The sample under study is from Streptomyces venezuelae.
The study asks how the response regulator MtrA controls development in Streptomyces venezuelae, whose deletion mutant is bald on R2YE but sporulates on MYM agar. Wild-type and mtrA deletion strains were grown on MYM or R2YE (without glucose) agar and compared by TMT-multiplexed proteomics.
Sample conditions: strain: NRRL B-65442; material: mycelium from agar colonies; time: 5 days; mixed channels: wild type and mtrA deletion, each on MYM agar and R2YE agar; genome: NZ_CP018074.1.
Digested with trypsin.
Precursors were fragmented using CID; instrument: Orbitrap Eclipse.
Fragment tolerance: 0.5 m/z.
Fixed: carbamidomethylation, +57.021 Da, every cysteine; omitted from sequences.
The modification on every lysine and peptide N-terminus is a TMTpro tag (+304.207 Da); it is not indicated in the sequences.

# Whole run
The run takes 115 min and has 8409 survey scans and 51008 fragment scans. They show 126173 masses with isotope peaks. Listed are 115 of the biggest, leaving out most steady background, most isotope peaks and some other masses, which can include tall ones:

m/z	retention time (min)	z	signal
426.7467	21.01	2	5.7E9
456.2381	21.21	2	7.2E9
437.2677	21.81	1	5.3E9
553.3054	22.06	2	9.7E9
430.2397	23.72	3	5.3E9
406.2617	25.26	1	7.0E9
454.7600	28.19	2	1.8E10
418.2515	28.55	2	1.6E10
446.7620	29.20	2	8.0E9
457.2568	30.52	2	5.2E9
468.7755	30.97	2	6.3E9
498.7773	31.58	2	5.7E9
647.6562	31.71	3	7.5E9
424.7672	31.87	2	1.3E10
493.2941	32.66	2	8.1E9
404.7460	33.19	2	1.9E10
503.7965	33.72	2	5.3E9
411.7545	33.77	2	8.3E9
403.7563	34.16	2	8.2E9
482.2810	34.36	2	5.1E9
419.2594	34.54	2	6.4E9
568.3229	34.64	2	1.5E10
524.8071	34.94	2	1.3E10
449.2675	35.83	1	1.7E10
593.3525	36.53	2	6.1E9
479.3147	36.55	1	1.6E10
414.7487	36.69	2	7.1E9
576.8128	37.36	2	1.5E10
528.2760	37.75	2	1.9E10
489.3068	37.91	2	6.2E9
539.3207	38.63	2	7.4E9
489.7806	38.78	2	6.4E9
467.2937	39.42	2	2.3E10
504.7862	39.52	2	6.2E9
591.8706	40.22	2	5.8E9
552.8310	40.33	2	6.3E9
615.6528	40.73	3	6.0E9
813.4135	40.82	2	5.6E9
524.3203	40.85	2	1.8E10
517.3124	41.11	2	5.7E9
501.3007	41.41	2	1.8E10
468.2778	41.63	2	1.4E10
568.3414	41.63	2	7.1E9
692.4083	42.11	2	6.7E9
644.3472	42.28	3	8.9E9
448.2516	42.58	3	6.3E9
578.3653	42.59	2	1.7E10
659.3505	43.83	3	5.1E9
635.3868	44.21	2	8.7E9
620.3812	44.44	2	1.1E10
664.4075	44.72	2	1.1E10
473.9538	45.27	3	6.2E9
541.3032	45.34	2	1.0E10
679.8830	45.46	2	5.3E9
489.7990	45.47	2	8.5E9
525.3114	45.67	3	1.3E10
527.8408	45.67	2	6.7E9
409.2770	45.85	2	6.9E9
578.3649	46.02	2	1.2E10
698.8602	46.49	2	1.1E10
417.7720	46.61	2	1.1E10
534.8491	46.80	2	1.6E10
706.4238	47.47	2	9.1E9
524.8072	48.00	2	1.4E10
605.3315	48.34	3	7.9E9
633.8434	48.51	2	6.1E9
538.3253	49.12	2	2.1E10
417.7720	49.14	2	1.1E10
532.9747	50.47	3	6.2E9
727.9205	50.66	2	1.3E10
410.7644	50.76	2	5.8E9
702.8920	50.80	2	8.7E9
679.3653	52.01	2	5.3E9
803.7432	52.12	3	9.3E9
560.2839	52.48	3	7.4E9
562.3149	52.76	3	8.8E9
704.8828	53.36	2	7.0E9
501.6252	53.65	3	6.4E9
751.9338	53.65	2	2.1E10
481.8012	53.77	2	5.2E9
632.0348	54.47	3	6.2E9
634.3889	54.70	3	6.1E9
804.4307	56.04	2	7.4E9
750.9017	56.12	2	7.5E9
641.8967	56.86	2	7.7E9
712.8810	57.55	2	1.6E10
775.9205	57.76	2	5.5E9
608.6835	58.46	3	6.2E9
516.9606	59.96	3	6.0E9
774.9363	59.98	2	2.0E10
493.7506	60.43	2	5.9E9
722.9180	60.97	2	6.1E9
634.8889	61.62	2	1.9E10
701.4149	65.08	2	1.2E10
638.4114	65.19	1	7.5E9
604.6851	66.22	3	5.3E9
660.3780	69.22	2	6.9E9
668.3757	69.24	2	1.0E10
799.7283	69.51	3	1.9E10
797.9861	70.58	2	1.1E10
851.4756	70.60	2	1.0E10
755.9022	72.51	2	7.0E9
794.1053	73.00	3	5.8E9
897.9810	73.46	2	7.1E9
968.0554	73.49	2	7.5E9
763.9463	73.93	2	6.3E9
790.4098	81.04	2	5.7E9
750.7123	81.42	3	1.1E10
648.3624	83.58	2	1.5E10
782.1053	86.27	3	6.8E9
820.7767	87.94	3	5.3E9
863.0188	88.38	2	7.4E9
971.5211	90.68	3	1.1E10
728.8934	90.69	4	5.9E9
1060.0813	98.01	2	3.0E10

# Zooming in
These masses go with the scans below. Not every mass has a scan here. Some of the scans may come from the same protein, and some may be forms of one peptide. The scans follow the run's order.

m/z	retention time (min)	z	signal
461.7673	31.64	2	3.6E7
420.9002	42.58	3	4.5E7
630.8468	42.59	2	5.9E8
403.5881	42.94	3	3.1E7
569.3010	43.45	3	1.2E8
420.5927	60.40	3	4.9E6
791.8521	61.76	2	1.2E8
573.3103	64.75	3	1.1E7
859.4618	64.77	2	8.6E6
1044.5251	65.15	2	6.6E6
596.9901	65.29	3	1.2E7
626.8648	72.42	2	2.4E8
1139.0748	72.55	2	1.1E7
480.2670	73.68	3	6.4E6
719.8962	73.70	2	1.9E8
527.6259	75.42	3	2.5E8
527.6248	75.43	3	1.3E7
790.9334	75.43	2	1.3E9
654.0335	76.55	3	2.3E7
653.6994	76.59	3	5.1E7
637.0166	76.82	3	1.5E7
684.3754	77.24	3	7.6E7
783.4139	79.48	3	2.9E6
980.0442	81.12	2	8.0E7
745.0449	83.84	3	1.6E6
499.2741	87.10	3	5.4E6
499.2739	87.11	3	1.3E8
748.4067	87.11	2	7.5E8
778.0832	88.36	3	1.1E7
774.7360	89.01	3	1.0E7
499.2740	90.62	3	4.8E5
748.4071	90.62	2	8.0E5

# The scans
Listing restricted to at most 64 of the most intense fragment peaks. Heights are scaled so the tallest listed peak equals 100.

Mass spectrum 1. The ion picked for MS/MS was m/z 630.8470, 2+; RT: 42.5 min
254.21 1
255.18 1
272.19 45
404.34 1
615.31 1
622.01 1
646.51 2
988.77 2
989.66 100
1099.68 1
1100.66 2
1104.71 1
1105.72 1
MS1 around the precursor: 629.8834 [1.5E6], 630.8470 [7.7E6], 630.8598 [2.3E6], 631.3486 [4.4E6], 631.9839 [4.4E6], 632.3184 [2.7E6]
Candidates: {"VIEGGNDPR": "90%"}
From: DNA polymerase III subunit gamma/tau (dnaX, A0A5P2BC61)
Identified fragments: 272.19 y2; 404.34 b1; 646.51 b3; 989.66 b7; 254.21 y2-H2O; 255.18 y2-NH3

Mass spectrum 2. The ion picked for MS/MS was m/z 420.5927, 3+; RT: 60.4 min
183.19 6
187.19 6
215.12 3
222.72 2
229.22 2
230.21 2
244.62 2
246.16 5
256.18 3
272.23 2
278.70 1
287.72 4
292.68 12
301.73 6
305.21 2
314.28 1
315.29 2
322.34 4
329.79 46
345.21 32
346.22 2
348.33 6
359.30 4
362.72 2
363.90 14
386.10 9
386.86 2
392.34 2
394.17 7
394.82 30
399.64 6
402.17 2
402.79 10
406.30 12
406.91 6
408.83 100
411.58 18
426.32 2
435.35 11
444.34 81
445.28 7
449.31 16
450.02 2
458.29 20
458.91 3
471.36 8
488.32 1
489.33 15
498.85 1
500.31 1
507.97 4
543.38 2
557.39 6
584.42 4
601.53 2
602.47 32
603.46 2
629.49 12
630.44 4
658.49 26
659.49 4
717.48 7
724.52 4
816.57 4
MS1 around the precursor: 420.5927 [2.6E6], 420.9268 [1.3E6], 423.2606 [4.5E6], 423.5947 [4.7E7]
Candidates: {"PSIDVVVAR": "99%"}
From: Enolase (eno, A0A5P2AUT9)
Identified fragments: 246.16 y2; 345.21 y3; 444.34 y4; 222.72 y4 2+; 658.49 y6; 329.79 y6 2+; 386.10 y7 2+; 489.33 b2; 602.47 b3; 717.48 b4; 359.30 b4 2+; 816.57 b5; 408.83 b5 2+; 458.29 b6 2+; 507.97 b7 2+; 471.36 b2-H2O; 584.42 b3-H2O; 449.31 b6-H2O 2+; 445.28 y4 13C; 603.46 b3 13C; 659.49 y6 13C

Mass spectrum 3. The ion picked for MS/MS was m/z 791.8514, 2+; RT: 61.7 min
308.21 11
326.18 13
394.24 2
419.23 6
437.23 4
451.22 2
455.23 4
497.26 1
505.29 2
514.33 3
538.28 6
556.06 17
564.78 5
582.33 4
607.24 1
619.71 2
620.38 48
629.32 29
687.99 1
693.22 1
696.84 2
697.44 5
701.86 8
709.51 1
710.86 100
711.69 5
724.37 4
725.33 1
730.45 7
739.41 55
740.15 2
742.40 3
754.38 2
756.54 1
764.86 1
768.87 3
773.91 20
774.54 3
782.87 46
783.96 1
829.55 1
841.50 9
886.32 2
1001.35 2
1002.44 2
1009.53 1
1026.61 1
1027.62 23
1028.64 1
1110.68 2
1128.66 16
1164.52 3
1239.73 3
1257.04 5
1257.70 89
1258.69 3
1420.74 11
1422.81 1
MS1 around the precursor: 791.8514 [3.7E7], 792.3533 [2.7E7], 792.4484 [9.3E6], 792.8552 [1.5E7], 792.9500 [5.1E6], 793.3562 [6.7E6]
Candidates: {"NYDGSWTEYGS": "99%"}
From: Sulfurtransferase (DEJ48_21120, A0A5P2C4I5)
Identified fragments: 326.18 y3; 455.23 y4; 742.40 y6; 1164.52 y10; 419.23 b1; 582.33 b2; 697.44 b3; 754.38 b4; 841.50 b5; 1027.62 b6; 1128.66 b7; 1257.70 b8; 1420.74 b9; 308.21 y3-H2O; 437.23 y4-H2O; 538.28 y5-H2O; 724.37 y6-H2O; 1009.53 b6-H2O; 1239.73 b8-H2O; 782.87 precursor-H2O 2+; 725.33 y6-H2O 13C; 1028.64 b6 13C; 1258.69 b8 13C

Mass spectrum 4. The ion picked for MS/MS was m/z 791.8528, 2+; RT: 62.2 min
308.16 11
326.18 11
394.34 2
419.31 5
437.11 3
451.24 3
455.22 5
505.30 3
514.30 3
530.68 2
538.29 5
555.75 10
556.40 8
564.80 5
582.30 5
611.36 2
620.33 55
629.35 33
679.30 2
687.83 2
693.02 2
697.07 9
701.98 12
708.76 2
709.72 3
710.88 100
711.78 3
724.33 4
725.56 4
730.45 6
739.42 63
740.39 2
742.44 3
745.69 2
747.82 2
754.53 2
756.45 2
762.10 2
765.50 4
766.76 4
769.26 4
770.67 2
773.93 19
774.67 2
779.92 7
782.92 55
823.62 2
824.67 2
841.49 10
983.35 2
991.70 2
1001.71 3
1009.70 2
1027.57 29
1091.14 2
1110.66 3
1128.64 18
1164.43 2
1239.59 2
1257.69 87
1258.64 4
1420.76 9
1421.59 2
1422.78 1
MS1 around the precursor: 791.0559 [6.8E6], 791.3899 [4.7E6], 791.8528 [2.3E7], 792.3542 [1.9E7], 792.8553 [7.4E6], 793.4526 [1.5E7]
The same precursor as scan 3. Shared peaks include that scan's b6, b7, b8, b9, y3, y4, y6 and y10.
Candidates: {"NYDGSWTEYGS": "99%"}
From: Sulfurtransferase (DEJ48_21120, A0A5P2C4I5)
Identified fragments: 326.18 y3; 455.22 y4; 556.40 y5; 742.44 y6; 1164.43 y10; 419.31 b1; 582.30 b2; 697.07 b3; 754.53 b4; 841.49 b5; 1027.57 b6; 1128.64 b7; 1257.69 b8; 1420.76 b9; 308.16 y3-H2O; 437.11 y4-H2O; 538.29 y5-H2O; 724.33 y6-H2O; 823.62 b5-H2O; 1110.66 b7-H2O; 1239.59 b8-H2O; 782.92 precursor-H2O 2+; 1258.64 b8 13C; 1421.59 b9 13C

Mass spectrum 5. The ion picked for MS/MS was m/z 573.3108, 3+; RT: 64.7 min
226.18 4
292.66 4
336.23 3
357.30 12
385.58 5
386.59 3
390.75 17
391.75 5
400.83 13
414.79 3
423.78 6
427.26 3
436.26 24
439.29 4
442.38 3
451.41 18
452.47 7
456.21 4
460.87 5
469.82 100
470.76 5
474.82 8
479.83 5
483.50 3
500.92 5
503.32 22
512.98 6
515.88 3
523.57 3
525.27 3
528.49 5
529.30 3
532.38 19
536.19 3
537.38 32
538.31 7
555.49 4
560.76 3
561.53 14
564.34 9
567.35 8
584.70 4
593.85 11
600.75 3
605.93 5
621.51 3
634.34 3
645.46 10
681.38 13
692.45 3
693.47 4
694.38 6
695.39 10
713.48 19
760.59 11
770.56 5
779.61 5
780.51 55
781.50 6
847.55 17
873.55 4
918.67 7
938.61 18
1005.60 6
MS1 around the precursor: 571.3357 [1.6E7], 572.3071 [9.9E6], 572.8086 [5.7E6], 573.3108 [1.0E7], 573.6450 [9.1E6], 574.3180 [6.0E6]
Candidates: {"HAASEASDLPLFR": "98%"}
From: Enolase (eno, A0A5P2AUT9)
Identified fragments: 532.38 y4; 645.46 y5; 760.59 y6; 847.55 y7; 918.67 y8; 442.38 b1; 400.83 b5 2+; 436.26 b6 2+; 479.83 b7 2+; 537.38 b8 2+; 593.85 b9 2+

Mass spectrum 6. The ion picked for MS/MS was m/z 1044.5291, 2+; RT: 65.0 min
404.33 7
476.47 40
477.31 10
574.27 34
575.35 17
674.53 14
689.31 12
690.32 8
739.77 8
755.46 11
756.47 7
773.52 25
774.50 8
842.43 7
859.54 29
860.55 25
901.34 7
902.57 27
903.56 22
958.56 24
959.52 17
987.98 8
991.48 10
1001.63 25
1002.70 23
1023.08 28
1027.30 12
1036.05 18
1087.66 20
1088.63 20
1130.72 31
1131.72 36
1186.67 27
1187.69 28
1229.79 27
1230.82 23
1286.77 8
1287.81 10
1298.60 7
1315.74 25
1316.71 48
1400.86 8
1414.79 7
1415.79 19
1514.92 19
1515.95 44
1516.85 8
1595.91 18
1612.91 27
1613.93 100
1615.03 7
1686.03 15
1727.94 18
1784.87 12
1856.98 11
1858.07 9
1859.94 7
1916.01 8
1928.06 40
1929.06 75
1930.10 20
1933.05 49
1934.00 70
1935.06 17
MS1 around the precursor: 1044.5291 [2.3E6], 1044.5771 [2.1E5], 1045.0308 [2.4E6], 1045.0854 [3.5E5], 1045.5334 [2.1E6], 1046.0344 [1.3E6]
Candidates: {"GNPTVEVEVGLDD(-18.01)GSTGR": "70%", "GNPTVEVEVGLDDGS(-18.01)TGR": "10%", "GNPTVEVEVGLDDGST(-18.01)GR": "10%"}
Too few site-determining ions to place the modification firmly.
From: Enolase (eno, A0A5P2AUT9)
Identified fragments (best match): 477.31 y5; 574.27 y6; 689.31 y7; 859.54 y9; 958.56 y10; 1087.66 y11; 1186.67 y12; 1315.74 y13; 1414.79 y14; 1515.95 y15; 1612.91 y16; 476.47 b2; 674.53 b4; 773.52 b5; 902.57 b6; 1001.63 b7; 1130.72 b8; 1229.79 b9; 1286.77 b10; 1514.92 b12; 1856.98 b16; 842.43 y9-NH3; 1298.60 y13-NH3; 1595.91 y16-NH3; 755.46 b5-H2O; 1727.94 a15; 575.35 y6 13C; 774.50 b5 13C; 959.52 y10 13C; 1230.82 b9 13C; 1516.85 y15 13C; 1858.07 b16 13C

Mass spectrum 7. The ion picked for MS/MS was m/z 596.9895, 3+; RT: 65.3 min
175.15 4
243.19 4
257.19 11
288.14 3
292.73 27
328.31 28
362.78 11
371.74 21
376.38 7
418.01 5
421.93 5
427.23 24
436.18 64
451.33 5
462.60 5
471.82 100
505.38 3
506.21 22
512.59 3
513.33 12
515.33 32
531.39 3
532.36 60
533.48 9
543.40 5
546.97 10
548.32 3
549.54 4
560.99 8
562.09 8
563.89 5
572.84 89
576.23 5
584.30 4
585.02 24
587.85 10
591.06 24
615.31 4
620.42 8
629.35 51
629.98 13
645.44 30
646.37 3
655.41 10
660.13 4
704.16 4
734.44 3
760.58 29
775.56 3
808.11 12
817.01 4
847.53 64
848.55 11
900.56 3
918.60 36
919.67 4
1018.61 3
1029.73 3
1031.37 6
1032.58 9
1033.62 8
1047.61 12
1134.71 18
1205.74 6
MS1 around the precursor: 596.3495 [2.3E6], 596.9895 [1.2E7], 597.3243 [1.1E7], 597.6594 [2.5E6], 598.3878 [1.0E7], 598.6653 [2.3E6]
Compared with scan 5, this peptide measures about 71.04 Da heavier. Recurring here: scan 5's y4, y5, y6, y7 and y8. Moved by the same mass, divided by the ion's charge: that scan's b1 to 513.33 (b2 here), b5 2+ to 436.18 (b6 2+ here), b6 2+ to 471.82 (b7 2+ here), b7 2+ to 515.33 (b8 2+ here), b8 2+ to 572.84 (b9 2+ here).
Candidates: {"AHAASEASDLPLFR": "99%"}
From: Enolase (eno, A0A5P2AUT9)
Identified fragments: 175.15 y1; 532.36 y4; 645.44 y5; 760.58 y6; 847.53 y7; 918.60 y8; 1047.61 y9; 1134.71 y10; 1205.74 y11; 376.38 b1; 513.33 b2; 257.19 b2 2+; 584.30 b3; 292.73 b3 2+; 655.41 b4; 328.31 b4 2+; 371.74 b5 2+; 436.18 b6 2+; 471.82 b7 2+; 515.33 b8 2+; 572.84 b9 2+; 629.35 b10 2+; 734.44 b12 2+; 808.11 b13 2+; 900.56 y8-H2O; 563.89 b9-H2O 2+; 620.42 b10-H2O 2+; 591.06 precursor-H2O 3+; 533.48 y4 13C; 646.37 y5 13C; 848.55 y7 13C; 919.67 y8 13C

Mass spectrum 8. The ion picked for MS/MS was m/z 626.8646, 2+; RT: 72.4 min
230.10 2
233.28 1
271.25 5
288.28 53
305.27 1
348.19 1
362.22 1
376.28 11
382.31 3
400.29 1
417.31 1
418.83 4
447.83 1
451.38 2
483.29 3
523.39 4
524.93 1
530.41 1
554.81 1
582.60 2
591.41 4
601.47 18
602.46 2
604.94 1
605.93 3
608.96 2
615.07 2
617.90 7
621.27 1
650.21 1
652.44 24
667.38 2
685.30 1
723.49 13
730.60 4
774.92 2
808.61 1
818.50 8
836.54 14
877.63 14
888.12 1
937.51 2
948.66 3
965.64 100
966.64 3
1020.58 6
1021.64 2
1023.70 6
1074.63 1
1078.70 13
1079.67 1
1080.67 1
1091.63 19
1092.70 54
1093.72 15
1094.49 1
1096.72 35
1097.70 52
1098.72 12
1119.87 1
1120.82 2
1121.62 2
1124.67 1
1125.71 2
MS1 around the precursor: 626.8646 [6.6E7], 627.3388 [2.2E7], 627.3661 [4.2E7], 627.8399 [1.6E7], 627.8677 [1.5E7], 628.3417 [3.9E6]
Candidates: {"AFEAIELR": "99%"}
From: Enolase (eno, A0A5P2AUT9)
Identified fragments: 288.28 y2; 601.47 y5; 730.60 y6; 877.63 y7; 376.28 b1; 523.39 b2; 652.44 b3; 723.49 b4; 836.54 b5; 965.64 b6; 1078.70 b7; 271.25 y2-NH3; 818.50 b5-H2O; 937.51 a6; 617.90 precursor-H2O 2+; 602.46 y5 13C; 966.64 b6 13C; 1079.67 b7 13C

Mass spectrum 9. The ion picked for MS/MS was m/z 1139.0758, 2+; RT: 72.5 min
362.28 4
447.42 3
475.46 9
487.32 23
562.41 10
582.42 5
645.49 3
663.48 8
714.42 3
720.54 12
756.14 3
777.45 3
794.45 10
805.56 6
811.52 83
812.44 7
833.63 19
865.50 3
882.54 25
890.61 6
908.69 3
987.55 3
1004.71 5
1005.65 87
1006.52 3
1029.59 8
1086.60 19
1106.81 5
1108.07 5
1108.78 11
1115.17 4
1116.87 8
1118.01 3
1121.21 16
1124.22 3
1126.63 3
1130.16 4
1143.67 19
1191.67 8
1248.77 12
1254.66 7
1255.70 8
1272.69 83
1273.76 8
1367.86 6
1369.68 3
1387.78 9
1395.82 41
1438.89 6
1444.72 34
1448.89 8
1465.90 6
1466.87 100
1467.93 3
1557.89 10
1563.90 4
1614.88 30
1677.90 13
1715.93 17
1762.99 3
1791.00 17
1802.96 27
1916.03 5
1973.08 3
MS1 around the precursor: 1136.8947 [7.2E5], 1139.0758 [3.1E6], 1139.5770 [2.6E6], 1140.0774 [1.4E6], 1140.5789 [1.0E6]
Candidates: {"GLSTGLGDEGGFAPNLES(-18.01)NR": "55%", "GLSTGLGDEGGFAPNLE(-18.01)SNR": "35%"}
Too few site-determining ions to place the modification firmly.
From: Enolase (eno, A0A5P2AUT9)
Identified fragments (best match): 487.32 y4; 714.42 y6; 811.52 y7; 882.54 y8; 1029.59 y9; 1086.60 y10; 1143.67 y11; 1272.69 y12; 1387.78 y13; 1444.72 y14; 1557.89 y15; 1614.88 y16; 1715.93 y17; 1802.96 y18; 1916.03 y19; 362.28 b1; 475.46 b2; 562.41 b3; 663.48 b4; 720.54 b5; 833.63 b6; 890.61 b7; 1005.65 b8; 1191.67 b10; 1248.77 b11; 1395.82 b12; 1466.87 b13; 1563.90 b14; 1677.90 b15; 1791.00 b16; 582.42 y5-H2O; 794.45 y7-NH3; 865.50 y8-NH3; 1126.63 y11-NH3; 1254.66 y12-H2O; 1255.70 y12-NH3; 1369.68 y13-H2O; 645.49 b4-H2O; 987.55 b8-H2O; 1448.89 b13-H2O; 447.42 a2; 805.56 a6; 1106.81 a9; 1367.86 a12; 1438.89 a13; 1762.99 a16; 1130.16 precursor-H2O 2+; 812.44 y7 13C; 1006.52 b8 13C; 1273.76 y12 13C; 1467.93 b13 13C

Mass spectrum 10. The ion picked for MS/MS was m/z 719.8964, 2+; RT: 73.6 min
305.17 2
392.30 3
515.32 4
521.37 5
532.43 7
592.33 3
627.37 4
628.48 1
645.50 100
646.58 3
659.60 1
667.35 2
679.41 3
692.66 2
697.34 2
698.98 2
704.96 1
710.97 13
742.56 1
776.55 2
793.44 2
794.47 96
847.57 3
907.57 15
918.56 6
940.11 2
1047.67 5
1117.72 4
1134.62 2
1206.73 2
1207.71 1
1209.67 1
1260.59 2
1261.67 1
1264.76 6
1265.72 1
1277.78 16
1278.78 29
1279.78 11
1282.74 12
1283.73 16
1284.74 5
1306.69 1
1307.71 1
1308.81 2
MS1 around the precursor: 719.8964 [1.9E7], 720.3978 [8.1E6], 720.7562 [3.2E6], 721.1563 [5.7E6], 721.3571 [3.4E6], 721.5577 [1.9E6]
Compared with scan 5, the neutral mass is about 279.13 Da lighter. Shared peaks include scan 5's y4, y5, y7 and y8.
Candidates: {"SEASDLPLFR": "99%"}
From: Enolase (eno, A0A5P2AUT9)
Identified fragments: 532.43 y4; 645.50 y5; 847.57 y7; 918.56 y8; 1047.67 y9; 392.30 b1; 521.37 b2; 592.33 b3; 679.41 b4; 794.47 b5; 907.57 b6; 1117.72 b8; 1264.76 b9; 710.97 precursor-H2O 2+; 646.58 y5 13C; 1265.72 b9 13C

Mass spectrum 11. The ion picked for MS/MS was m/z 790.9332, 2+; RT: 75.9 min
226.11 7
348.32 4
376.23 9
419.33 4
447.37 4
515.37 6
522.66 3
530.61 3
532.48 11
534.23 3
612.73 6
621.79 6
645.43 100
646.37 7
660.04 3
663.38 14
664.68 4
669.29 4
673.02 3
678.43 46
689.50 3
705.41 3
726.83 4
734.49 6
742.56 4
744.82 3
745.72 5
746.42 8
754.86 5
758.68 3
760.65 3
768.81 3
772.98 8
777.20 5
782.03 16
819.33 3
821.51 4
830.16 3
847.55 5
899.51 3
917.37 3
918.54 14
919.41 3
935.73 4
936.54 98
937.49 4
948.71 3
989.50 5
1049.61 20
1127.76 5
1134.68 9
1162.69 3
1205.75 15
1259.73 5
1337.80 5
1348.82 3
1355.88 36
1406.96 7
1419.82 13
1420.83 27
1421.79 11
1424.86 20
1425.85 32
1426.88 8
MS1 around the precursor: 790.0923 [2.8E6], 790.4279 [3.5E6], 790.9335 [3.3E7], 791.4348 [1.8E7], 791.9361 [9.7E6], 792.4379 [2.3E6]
Against scan 5, this peptide measures about 137.06 Da lighter. Shared peaks include scan 5's y4, y5, y6, y7 and y8.
Candidates: {"AASEASDLPLFR": "99%"}
From: Enolase (eno, A0A5P2AUT9)
Identified fragments: 532.48 y4; 645.43 y5; 760.65 y6; 847.55 y7; 918.54 y8; 1134.68 y10; 1205.75 y11; 376.23 b1; 447.37 b2; 534.23 b3; 663.38 b4; 734.49 b5; 821.51 b6; 936.54 b7; 1049.61 b8; 1259.73 b10; 1406.96 b11; 742.56 y6-H2O; 348.32 a1; 419.33 a2; 782.03 precursor-H2O 2+; 646.37 y5 13C; 919.41 y8 13C; 937.49 b7 13C

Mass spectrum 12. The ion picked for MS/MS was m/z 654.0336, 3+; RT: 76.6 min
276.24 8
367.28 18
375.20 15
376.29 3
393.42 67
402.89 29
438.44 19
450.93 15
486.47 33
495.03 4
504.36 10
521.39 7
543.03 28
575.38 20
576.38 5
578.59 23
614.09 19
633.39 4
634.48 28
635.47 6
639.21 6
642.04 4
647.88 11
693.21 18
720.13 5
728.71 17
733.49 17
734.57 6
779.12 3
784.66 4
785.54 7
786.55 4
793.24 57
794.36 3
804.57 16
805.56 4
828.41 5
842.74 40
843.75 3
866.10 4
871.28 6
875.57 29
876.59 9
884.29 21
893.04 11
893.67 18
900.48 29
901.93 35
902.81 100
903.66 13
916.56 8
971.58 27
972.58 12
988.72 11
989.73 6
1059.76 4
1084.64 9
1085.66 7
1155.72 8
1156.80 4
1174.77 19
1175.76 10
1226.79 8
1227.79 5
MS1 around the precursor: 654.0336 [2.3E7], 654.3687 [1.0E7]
Candidates: {"DDVVAAIGAQNLVDVR as its M+1 isotope": "55%", "DDVVAAIGSLNLVDVR": "5%"}
More than one sequence is compatible with the scan.
From: Sulfurtransferase (DEJ48_21120, A0A5P2C4I5), if the peptide is right
Identified fragments (best match): 971.58 y9; 486.47 y9 2+; 1084.64 y10; 543.03 y10 2+; 1155.72 y11; 578.59 y11 2+; 634.48 b3; 733.49 b4; 804.57 b5; 402.89 b5 2+; 875.57 b6; 438.44 b6 2+; 988.72 b7; 893.04 b15 2+; 884.29 b15-H2O 2+; 614.09 y12 2+ or b10-H2O 2+; 647.88 precursor-H2O 3+; 635.47 b3 13C; 734.57 b4 13C; 805.56 b5 13C; 876.59 b6 13C; 972.58 y9 13C; 989.73 b7 13C; 1085.66 y10 13C; 1156.80 y11 13C

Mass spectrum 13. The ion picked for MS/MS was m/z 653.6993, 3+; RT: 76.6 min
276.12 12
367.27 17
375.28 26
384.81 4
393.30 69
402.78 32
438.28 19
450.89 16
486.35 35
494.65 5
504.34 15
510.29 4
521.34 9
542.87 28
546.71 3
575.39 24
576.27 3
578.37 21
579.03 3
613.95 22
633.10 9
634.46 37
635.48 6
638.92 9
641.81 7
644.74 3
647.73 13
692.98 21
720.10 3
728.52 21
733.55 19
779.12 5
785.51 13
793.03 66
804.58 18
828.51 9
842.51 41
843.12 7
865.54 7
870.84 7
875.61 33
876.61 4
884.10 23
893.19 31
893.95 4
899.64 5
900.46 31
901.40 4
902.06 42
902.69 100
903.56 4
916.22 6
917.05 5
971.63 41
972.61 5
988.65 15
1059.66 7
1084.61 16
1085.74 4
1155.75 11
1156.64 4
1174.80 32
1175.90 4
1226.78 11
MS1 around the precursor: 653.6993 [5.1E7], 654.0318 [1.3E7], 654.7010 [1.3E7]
Candidates: {"DDVVAAIGAQNLVDVR": "85%"}
From: Sulfurtransferase (DEJ48_21120, A0A5P2C4I5)
Identified fragments: 971.63 y9; 486.35 y9 2+; 1084.61 y10; 542.87 y10 2+; 1155.75 y11; 578.37 y11 2+; 1226.78 y12; 634.46 b3; 733.55 b4; 804.58 b5; 875.61 b6; 988.65 b7; 893.19 b15 2+; 884.10 b15-H2O 2+; 613.95 y12 2+ or b10-H2O 2+; 635.48 b3 13C; 876.61 b6 13C; 972.61 y9 13C; 1085.74 y10 13C; 1156.64 y11 13C

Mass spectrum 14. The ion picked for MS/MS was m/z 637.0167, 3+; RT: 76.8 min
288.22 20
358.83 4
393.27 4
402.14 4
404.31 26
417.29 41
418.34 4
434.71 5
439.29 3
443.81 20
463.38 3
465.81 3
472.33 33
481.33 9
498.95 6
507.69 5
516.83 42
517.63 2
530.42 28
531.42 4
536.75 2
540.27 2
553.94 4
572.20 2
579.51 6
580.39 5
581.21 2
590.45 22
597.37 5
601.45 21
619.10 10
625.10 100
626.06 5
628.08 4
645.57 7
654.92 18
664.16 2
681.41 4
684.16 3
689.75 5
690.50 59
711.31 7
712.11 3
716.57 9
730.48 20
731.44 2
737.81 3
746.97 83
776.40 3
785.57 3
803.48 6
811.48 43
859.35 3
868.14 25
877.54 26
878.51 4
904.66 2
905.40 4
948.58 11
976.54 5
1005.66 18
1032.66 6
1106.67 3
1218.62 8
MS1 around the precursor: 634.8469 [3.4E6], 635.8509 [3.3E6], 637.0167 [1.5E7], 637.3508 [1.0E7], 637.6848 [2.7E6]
Against scan 8, this peptide measures about 656.31 Da heavier. Recurring here: that scan's y2, y5, y6 and y7. Moved by the same mass: scan 8's b1 to 1032.66 (b9 here).
Candidates: {"VPSGASTGAFEAIELR": "99%"}
From: Enolase (eno, A0A5P2AUT9)
Identified fragments: 288.22 y2; 417.29 y3; 530.42 y4; 601.45 y5; 730.48 y6; 877.54 y7; 439.29 y7 2+; 948.58 y8; 1005.66 y9; 1106.67 y10; 553.94 y10 2+; 597.37 y11 2+; 404.31 b1; 645.57 b4; 716.57 b5; 803.48 b6; 904.66 b7; 481.33 b8 2+; 1032.66 b9; 516.83 b9 2+; 590.45 b10 2+; 654.92 b11 2+; 690.50 b12 2+; 746.97 b13 2+; 811.48 b14 2+; 868.14 b15 2+; 785.57 b6-H2O; 472.33 b8-H2O 2+; 681.41 b12-H2O 2+; 418.34 y3 13C; 531.42 y4 13C; 731.44 y6 13C; 878.51 y7 13C

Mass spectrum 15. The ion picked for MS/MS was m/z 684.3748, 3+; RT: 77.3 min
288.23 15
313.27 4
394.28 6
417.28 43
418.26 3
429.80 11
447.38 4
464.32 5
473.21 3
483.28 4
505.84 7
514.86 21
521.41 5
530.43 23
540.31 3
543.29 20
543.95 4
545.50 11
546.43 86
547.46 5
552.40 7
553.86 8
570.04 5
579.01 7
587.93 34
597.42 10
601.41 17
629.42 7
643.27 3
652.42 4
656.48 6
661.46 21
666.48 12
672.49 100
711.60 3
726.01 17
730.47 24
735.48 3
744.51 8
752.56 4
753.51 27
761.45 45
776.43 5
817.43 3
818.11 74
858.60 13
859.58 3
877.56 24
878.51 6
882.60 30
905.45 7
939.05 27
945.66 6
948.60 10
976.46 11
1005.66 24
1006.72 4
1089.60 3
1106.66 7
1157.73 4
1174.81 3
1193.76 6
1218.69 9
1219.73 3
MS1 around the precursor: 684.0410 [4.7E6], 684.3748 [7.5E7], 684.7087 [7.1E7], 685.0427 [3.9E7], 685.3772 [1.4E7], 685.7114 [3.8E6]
Relative to scan 14, this peptide measures about 142.07 Da heavier. Recurring here: scan 14's y4, y5, y7, y8, y9, y10, y10 2+ and y11 2+. Shifted by that mass, divided by the ion's charge: scan 14's b1 to 546.43 (b3 here), b5 to 858.60 (b7 here), b6 to 945.66 (b8 here), b8 2+ to 552.40 (b10 2+ here), b9 to 1174.81 (b11 here).
Candidates: {"AAVPSGASTGAFEAIELR": "99%"}
From: Enolase (eno, A0A5P2AUT9)
Identified fragments: 288.23 y2; 417.28 y3; 530.43 y4; 601.41 y5; 877.56 y7; 948.60 y8; 1005.66 y9; 1106.66 y10; 553.86 y10 2+; 1193.76 y11; 597.42 y11 2+; 753.51 y15 2+; 447.38 b2; 546.43 b3; 858.60 b7; 429.80 b7 2+; 945.66 b8; 552.40 b10 2+; 1174.81 b11; 587.93 b11 2+; 726.01 b13 2+; 761.45 b14 2+; 818.11 b15 2+; 882.60 b16 2+; 939.05 b17 2+; 1089.60 y10-NH3; 744.51 y15-H2O 2+; 514.86 b9-H2O 2+; 543.29 b10-H2O 2+; 579.01 b11-H2O 2+; 752.56 b14-H2O 2+; 661.46 y13 2+ or b12 2+; 730.47 y6 or b5; 418.26 y3 13C; 547.46 b3 13C; 878.51 y7 13C; 1006.72 y9 13C

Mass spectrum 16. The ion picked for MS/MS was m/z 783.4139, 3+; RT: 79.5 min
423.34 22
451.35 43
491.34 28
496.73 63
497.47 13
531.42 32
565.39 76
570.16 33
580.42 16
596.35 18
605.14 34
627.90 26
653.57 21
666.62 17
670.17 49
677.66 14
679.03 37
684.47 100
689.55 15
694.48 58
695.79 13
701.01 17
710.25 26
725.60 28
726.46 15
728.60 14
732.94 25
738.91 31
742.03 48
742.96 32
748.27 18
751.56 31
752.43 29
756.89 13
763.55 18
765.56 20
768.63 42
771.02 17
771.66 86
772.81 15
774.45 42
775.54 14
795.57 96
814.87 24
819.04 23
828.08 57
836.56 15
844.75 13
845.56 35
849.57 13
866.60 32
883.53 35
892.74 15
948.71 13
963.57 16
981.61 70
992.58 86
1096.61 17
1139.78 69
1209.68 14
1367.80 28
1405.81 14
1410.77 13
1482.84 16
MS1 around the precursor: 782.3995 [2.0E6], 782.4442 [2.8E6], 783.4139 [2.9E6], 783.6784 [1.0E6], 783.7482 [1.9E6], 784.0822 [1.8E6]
Candidates: {"LIDQAM(+15.99)FDLDATENK": "99%"}
From: Enolase (eno, A0A5P2AUT9)
Identified fragments: 451.35 y1; 565.39 y2; 694.48 y3; 795.57 y4; 866.60 y5; 981.61 y6; 491.34 y6 2+; 1209.68 y8; 605.14 y8 2+; 679.03 y9 2+; 531.42 b2; 774.45 b4; 845.56 b5; 423.34 b5 2+; 992.58 b6; 1139.78 b7; 570.16 b7 2+; 627.90 b8 2+; 1367.80 b9; 684.47 b9 2+; 1482.84 b10; 742.03 b10 2+; 828.08 b12 2+; 892.74 b13 2+; 849.57 y5-NH3; 963.57 y6-H2O; 596.35 y8-H2O 2+; 732.94 b10-H2O 2+; 768.63 b11-H2O 2+; 819.04 b12-H2O 2+; 883.53 b13-H2O 2+; 775.54 b4 13C

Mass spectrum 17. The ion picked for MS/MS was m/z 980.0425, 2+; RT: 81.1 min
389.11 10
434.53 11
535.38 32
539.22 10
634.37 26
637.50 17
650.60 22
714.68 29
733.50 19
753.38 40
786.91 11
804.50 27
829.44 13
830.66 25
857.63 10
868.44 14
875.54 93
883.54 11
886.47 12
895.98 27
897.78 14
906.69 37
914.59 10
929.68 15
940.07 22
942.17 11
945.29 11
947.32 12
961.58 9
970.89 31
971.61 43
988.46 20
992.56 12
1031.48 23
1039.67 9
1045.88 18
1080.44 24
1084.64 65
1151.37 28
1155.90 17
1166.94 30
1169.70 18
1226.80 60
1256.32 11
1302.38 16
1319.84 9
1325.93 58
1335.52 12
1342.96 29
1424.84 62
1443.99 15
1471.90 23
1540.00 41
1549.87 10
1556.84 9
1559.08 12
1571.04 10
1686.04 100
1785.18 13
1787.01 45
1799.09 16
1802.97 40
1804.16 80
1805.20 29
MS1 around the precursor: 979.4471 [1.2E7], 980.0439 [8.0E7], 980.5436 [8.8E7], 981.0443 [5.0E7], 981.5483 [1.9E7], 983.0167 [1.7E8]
Same neutral mass as scan 13, at another charge, but 5 min later. Shared peaks include that scan's b3, b4, b5, b6, y9, y10 and y12.
Candidates: {"DDVVAAIGAQNLVDVR": "99%"}
From: Sulfurtransferase (DEJ48_21120, A0A5P2C4I5)
Identified fragments: 914.59 y8; 971.61 y9; 1084.64 y10; 1226.80 y12; 1325.93 y13; 1424.84 y14; 1540.00 y15; 535.38 b2; 634.37 b3; 733.50 b4; 804.50 b5; 875.54 b6; 1471.90 b12; 1571.04 b13; 1686.04 b14; 1785.18 b15; 857.63 b6-H2O; 970.89 precursor-H2O 2+

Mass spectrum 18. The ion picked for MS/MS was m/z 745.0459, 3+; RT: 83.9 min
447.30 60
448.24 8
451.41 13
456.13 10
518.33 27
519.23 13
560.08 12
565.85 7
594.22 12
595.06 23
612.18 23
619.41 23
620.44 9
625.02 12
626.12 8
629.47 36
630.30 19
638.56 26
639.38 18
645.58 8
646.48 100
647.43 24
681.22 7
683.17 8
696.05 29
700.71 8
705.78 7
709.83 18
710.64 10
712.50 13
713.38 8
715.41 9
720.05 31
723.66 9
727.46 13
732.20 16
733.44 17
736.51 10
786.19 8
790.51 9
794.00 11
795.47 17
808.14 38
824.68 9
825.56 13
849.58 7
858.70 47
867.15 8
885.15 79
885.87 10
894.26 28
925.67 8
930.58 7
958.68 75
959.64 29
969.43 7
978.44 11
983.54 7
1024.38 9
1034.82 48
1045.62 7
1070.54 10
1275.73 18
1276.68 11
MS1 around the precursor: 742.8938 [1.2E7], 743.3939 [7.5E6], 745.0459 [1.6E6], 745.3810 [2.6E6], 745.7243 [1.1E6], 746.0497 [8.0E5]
Candidates: {"DLIPGGEDSSPEITAPAIM(+15.99)": "90%"}
From: Chromosomal replication initiator protein DnaA (dnaA, A0A5P2AW18)
Identified fragments: 447.30 y4; 518.33 y5; 619.41 y6; 958.68 y9; 1045.62 y10; 646.48 b3; 595.06 b9 2+; 1275.73 b10; 638.56 b10 2+; 808.14 b13 2+; 858.70 b14 2+; 894.26 b15 2+; 1034.82 b18 2+; 629.47 b10-H2O 2+; 849.58 b14-H2O 2+; 885.15 b15-H2O 2+; 448.24 y4 13C; 620.44 y6 13C; 647.43 b3 13C; 959.64 y9 13C; 1276.68 b10 13C

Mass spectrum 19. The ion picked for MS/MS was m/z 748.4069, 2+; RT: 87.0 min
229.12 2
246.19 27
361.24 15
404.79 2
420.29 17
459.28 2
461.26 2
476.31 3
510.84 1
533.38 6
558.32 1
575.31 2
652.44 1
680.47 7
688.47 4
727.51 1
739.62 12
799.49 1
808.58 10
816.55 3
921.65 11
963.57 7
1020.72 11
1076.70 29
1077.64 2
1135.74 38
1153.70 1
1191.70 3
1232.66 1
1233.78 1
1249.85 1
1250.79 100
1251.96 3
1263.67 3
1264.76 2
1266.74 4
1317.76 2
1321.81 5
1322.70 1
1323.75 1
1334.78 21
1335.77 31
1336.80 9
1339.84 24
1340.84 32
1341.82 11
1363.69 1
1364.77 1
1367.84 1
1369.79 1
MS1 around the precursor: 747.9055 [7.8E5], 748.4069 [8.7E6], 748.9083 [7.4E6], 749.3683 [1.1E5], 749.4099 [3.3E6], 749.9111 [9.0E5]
Candidates: {"DLFQLVDDAR": "99%"}
From: 5'-3' exonuclease (DEJ46_31940, A0A5P2B1Z6)
Identified fragments: 246.19 y2; 361.24 y3; 476.31 y4; 575.31 y5; 688.47 y6; 816.55 y7; 963.57 y8; 1076.70 y9; 420.29 b1; 533.38 b2; 680.47 b3; 808.58 b4; 921.65 b5; 1020.72 b6; 1135.74 b7; 1250.79 b8; 1321.81 b9; 739.62 precursor-H2O 2+; 1077.64 y9 13C; 1251.96 b8 13C; 1322.70 b9 13C

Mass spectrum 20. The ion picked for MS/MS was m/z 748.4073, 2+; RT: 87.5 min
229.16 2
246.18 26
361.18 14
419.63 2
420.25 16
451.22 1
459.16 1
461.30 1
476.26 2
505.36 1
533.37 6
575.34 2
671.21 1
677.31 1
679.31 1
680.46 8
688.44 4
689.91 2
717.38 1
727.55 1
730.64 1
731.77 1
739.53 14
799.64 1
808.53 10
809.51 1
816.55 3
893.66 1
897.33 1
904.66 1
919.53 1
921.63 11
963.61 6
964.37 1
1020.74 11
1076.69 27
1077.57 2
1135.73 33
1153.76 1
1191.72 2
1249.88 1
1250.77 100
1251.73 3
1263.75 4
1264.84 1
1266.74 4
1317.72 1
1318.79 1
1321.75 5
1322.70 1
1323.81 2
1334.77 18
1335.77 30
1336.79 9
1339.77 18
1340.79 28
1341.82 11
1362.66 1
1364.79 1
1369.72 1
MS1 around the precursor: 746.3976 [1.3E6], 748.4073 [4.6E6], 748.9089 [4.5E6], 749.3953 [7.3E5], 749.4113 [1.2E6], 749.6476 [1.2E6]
The same precursor as scan 19. The peaks in common include scan 19's y2, y3, y4, y5, y6, y7, y8 and y9.
Candidates: {"DLFQLVDDAR": "99%"}
From: 5'-3' exonuclease (DEJ46_31940, A0A5P2B1Z6)
Identified fragments: 246.18 y2; 361.18 y3; 476.26 y4; 575.34 y5; 688.44 y6; 816.55 y7; 963.61 y8; 1076.69 y9; 420.25 b1; 533.37 b2; 680.46 b3; 808.53 b4; 921.63 b5; 1020.74 b6; 1135.73 b7; 1250.77 b8; 1321.75 b9; 739.53 precursor-H2O 2+; 809.51 b4 13C; 1077.57 y9 13C; 1251.73 b8 13C; 1322.70 b9 13C

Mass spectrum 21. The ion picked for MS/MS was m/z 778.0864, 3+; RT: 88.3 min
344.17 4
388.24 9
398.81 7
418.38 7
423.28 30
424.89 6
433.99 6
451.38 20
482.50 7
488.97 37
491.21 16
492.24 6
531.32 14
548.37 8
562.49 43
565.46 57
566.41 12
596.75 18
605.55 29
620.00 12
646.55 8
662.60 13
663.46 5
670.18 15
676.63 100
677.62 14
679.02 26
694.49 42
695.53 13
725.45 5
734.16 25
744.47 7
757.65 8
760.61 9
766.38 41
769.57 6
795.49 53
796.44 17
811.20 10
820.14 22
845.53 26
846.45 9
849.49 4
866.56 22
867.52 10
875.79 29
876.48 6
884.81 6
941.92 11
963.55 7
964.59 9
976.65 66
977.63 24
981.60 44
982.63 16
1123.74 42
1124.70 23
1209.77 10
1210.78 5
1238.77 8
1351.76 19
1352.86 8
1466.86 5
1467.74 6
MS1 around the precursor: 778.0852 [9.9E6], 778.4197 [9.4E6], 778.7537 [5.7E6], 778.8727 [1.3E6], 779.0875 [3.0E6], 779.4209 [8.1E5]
Against scan 16, the neutral mass is about 15.98 Da lighter. Recurring here: scan 16's y2, y3, y4, y5, y6, y8, y8 2+ and y9 2+. Moved by the same mass, divided by the ion's charge: that scan's b6 to 976.65, b7 to 1123.74, b7 2+ to 562.49, b8 2+ to 620.00, b9 to 1351.76.
Candidates: {"LIDQAMFDLDATENK": "99%"}
From: Enolase (eno, A0A5P2AUT9)
Identified fragments: 451.38 y1; 565.46 y2; 694.49 y3; 795.49 y4; 866.56 y5; 433.99 y5 2+; 981.60 y6; 1209.77 y8; 605.55 y8 2+; 679.02 y9 2+; 744.47 y10 2+; 418.38 b1; 531.32 b2; 646.55 b3; 845.53 b5; 423.28 b5 2+; 976.65 b6; 488.97 b6 2+; 1123.74 b7; 562.49 b7 2+; 1238.77 b8; 620.00 b8 2+; 1351.76 b9; 676.63 b9 2+; 1466.86 b10; 734.16 b10 2+; 769.57 b11 2+; 820.14 b12 2+; 884.81 b13 2+; 941.92 b14 2+; 849.49 y5-NH3; 963.55 y6-H2O; 964.59 y6-NH3; 760.61 b11-H2O 2+; 811.20 b12-H2O 2+; 875.79 b13-H2O 2+; 566.41 y2 13C; 695.53 y3 13C; 796.44 y4 13C; 846.45 b5 13C; 867.52 y5 13C; 977.63 b6 13C; 982.63 y6 13C; 1124.70 b7 13C; 1210.78 y8 13C; 1352.86 b9 13C

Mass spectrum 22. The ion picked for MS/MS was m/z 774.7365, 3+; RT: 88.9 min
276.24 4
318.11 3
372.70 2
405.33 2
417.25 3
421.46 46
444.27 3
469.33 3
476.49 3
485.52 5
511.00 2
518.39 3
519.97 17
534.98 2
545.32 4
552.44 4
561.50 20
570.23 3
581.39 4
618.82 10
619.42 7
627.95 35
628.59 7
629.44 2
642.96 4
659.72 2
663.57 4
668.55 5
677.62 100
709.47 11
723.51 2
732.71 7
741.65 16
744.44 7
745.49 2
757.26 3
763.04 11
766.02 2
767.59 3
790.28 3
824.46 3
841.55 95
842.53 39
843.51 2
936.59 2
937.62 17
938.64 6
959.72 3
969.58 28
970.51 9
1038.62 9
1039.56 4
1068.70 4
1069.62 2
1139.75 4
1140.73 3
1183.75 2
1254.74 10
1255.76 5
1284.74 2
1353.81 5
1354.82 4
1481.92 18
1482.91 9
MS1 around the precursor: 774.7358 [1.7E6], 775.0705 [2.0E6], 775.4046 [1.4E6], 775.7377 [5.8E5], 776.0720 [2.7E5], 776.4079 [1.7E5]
Candidates: {"FEWGLTTDVQPPELETR": "99%"}
From: Chromosomal replication initiator protein DnaA (dnaA, A0A5P2AW18)
Identified fragments: 276.24 y2; 405.33 y3; 518.39 y4; 744.44 y6; 841.55 y7; 421.46 y7 2+; 969.58 y8; 485.52 y8 2+; 1068.70 y9; 534.98 y9 2+; 1183.75 y10; 1284.74 y11; 642.96 y11 2+; 581.39 b2; 767.59 b3; 937.62 b5; 1038.62 b6; 519.97 b6 2+; 1139.75 b7; 1254.74 b8; 627.95 b8 2+; 1353.81 b9; 677.62 b9 2+; 1481.92 b10; 741.65 b10 2+; 959.72 b14 2+; 618.82 b8-H2O 2+; 668.55 b9-H2O 2+; 745.49 y6 13C; 842.53 y7 13C; 938.64 b5 13C; 970.51 y8 13C; 1039.56 b6 13C; 1069.62 y9 13C; 1140.73 b7 13C; 1255.76 b8 13C; 1354.82 b9 13C; 1482.91 b10 13C

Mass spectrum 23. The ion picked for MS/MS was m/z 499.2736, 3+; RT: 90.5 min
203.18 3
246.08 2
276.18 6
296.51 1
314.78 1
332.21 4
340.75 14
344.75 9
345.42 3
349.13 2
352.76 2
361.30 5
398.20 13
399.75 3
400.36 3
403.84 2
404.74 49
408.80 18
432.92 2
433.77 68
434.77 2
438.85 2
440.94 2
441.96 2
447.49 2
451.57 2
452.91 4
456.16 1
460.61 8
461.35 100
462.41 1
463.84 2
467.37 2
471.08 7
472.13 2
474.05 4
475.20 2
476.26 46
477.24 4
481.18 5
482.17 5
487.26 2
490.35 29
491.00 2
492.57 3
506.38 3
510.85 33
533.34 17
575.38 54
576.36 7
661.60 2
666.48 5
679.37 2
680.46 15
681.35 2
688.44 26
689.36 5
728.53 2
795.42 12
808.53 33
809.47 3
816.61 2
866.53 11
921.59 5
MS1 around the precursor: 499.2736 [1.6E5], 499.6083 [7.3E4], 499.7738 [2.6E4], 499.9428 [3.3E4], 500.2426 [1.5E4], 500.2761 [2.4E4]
The same neutral mass as scan 19, at another charge, but 4 min later. The peaks in common include scan 19's b2, b3, b4, b5, y3, y4, y5 and y6.
Candidates: {"DLFQLVDDAR": "99%"}
From: 5'-3' exonuclease (DEJ46_31940, A0A5P2B1Z6)
Identified fragments: 361.30 y3; 476.26 y4; 575.38 y5; 688.44 y6; 344.75 y6 2+; 408.80 y7 2+; 533.34 b2; 680.46 b3; 340.75 b3 2+; 808.53 b4; 404.74 b4 2+; 921.59 b5; 461.35 b5 2+; 510.85 b6 2+; 477.24 y4 13C; 576.36 y5 13C; 681.35 b3 13C; 689.36 y6 13C; 809.47 b4 13C

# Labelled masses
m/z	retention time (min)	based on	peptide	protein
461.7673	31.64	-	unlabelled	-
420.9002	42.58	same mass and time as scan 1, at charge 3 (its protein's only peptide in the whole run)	VIEGGNDPR	dnaX (rests on one peptide)
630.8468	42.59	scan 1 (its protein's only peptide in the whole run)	VIEGGNDPR	dnaX (rests on one peptide)
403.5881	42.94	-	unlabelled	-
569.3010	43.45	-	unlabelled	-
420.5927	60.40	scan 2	PSIDVVVAR	eno
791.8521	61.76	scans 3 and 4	NYDGSWTEYGS	Sulfurtransferase (A0A5P2C4I5)
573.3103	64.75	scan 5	HAASEASDLPLFR	eno
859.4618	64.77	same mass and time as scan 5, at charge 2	HAASEASDLPLFR	eno
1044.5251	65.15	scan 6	GNPTVEVEVGLDD(-18.01)GSTGR (site uncertain)	eno
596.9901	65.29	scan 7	AHAASEASDLPLFR	eno
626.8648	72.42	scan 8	AFEAIELR	eno
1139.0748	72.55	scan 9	GLSTGLGDEGGFAPNLES(-18.01)NR (site uncertain)	eno
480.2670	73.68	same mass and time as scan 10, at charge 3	SEASDLPLFR	eno
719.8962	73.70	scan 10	SEASDLPLFR	eno
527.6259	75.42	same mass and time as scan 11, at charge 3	AASEASDLPLFR	eno
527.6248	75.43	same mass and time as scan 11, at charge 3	AASEASDLPLFR	eno
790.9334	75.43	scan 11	AASEASDLPLFR	eno
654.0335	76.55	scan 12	DDVVAAIGAQNLVDVR as its M+1 isotope (uncertain)	Sulfurtransferase (A0A5P2C4I5), if the peptide is right
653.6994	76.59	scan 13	DDVVAAIGAQNLVDVR	Sulfurtransferase (A0A5P2C4I5)
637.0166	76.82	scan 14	VPSGASTGAFEAIELR	eno
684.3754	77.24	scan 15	AAVPSGASTGAFEAIELR	eno
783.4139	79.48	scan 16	LIDQAM(+15.99)FDLDATENK	eno
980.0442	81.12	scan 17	DDVVAAIGAQNLVDVR	Sulfurtransferase (A0A5P2C4I5)
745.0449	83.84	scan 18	DLIPGGEDSSPEITAPAIM(+15.99)	dnaA
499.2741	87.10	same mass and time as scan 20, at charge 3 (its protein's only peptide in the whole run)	DLFQLVDDAR	5'-3' exonuclease (A0A5P2B1Z6) (rests on one peptide)
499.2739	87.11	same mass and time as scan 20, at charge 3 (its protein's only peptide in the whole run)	DLFQLVDDAR	5'-3' exonuclease (A0A5P2B1Z6) (rests on one peptide)
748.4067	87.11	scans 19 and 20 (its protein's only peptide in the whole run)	DLFQLVDDAR	5'-3' exonuclease (A0A5P2B1Z6) (rests on one peptide)
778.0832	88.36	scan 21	LIDQAMFDLDATENK	eno
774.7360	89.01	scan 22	FEWGLTTDVQPPELETR	dnaA
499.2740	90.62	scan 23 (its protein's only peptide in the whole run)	DLFQLVDDAR	5'-3' exonuclease (A0A5P2B1Z6) (rests on one peptide)
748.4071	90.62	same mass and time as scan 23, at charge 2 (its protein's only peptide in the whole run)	DLFQLVDDAR	5'-3' exonuclease (A0A5P2B1Z6) (rests on one peptide)

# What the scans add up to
- Scans 2, 5, 6, 7, 8, 9, 10, 11, 14, 15, 16 and 21: 11 peptides of Enolase (eno, A0A5P2AUT9). These scans cover residues 4-12, 19-54, 91-105, 121-134 and 199-218 of its 428 residues.
- Scans 3, 4, 13 and 17: 2 peptides of Sulfurtransferase (DEJ48_21120, A0A5P2C4I5). These scans cover residues 151-166 and 259-269 of its 281 residues. Scan 12 may belong here too.
- Scans 18 and 22: 2 peptides of Chromosomal replication initiator protein DnaA (dnaA, A0A5P2AW18). These scans cover residues 400-416 and 479-497 of its 585 residues.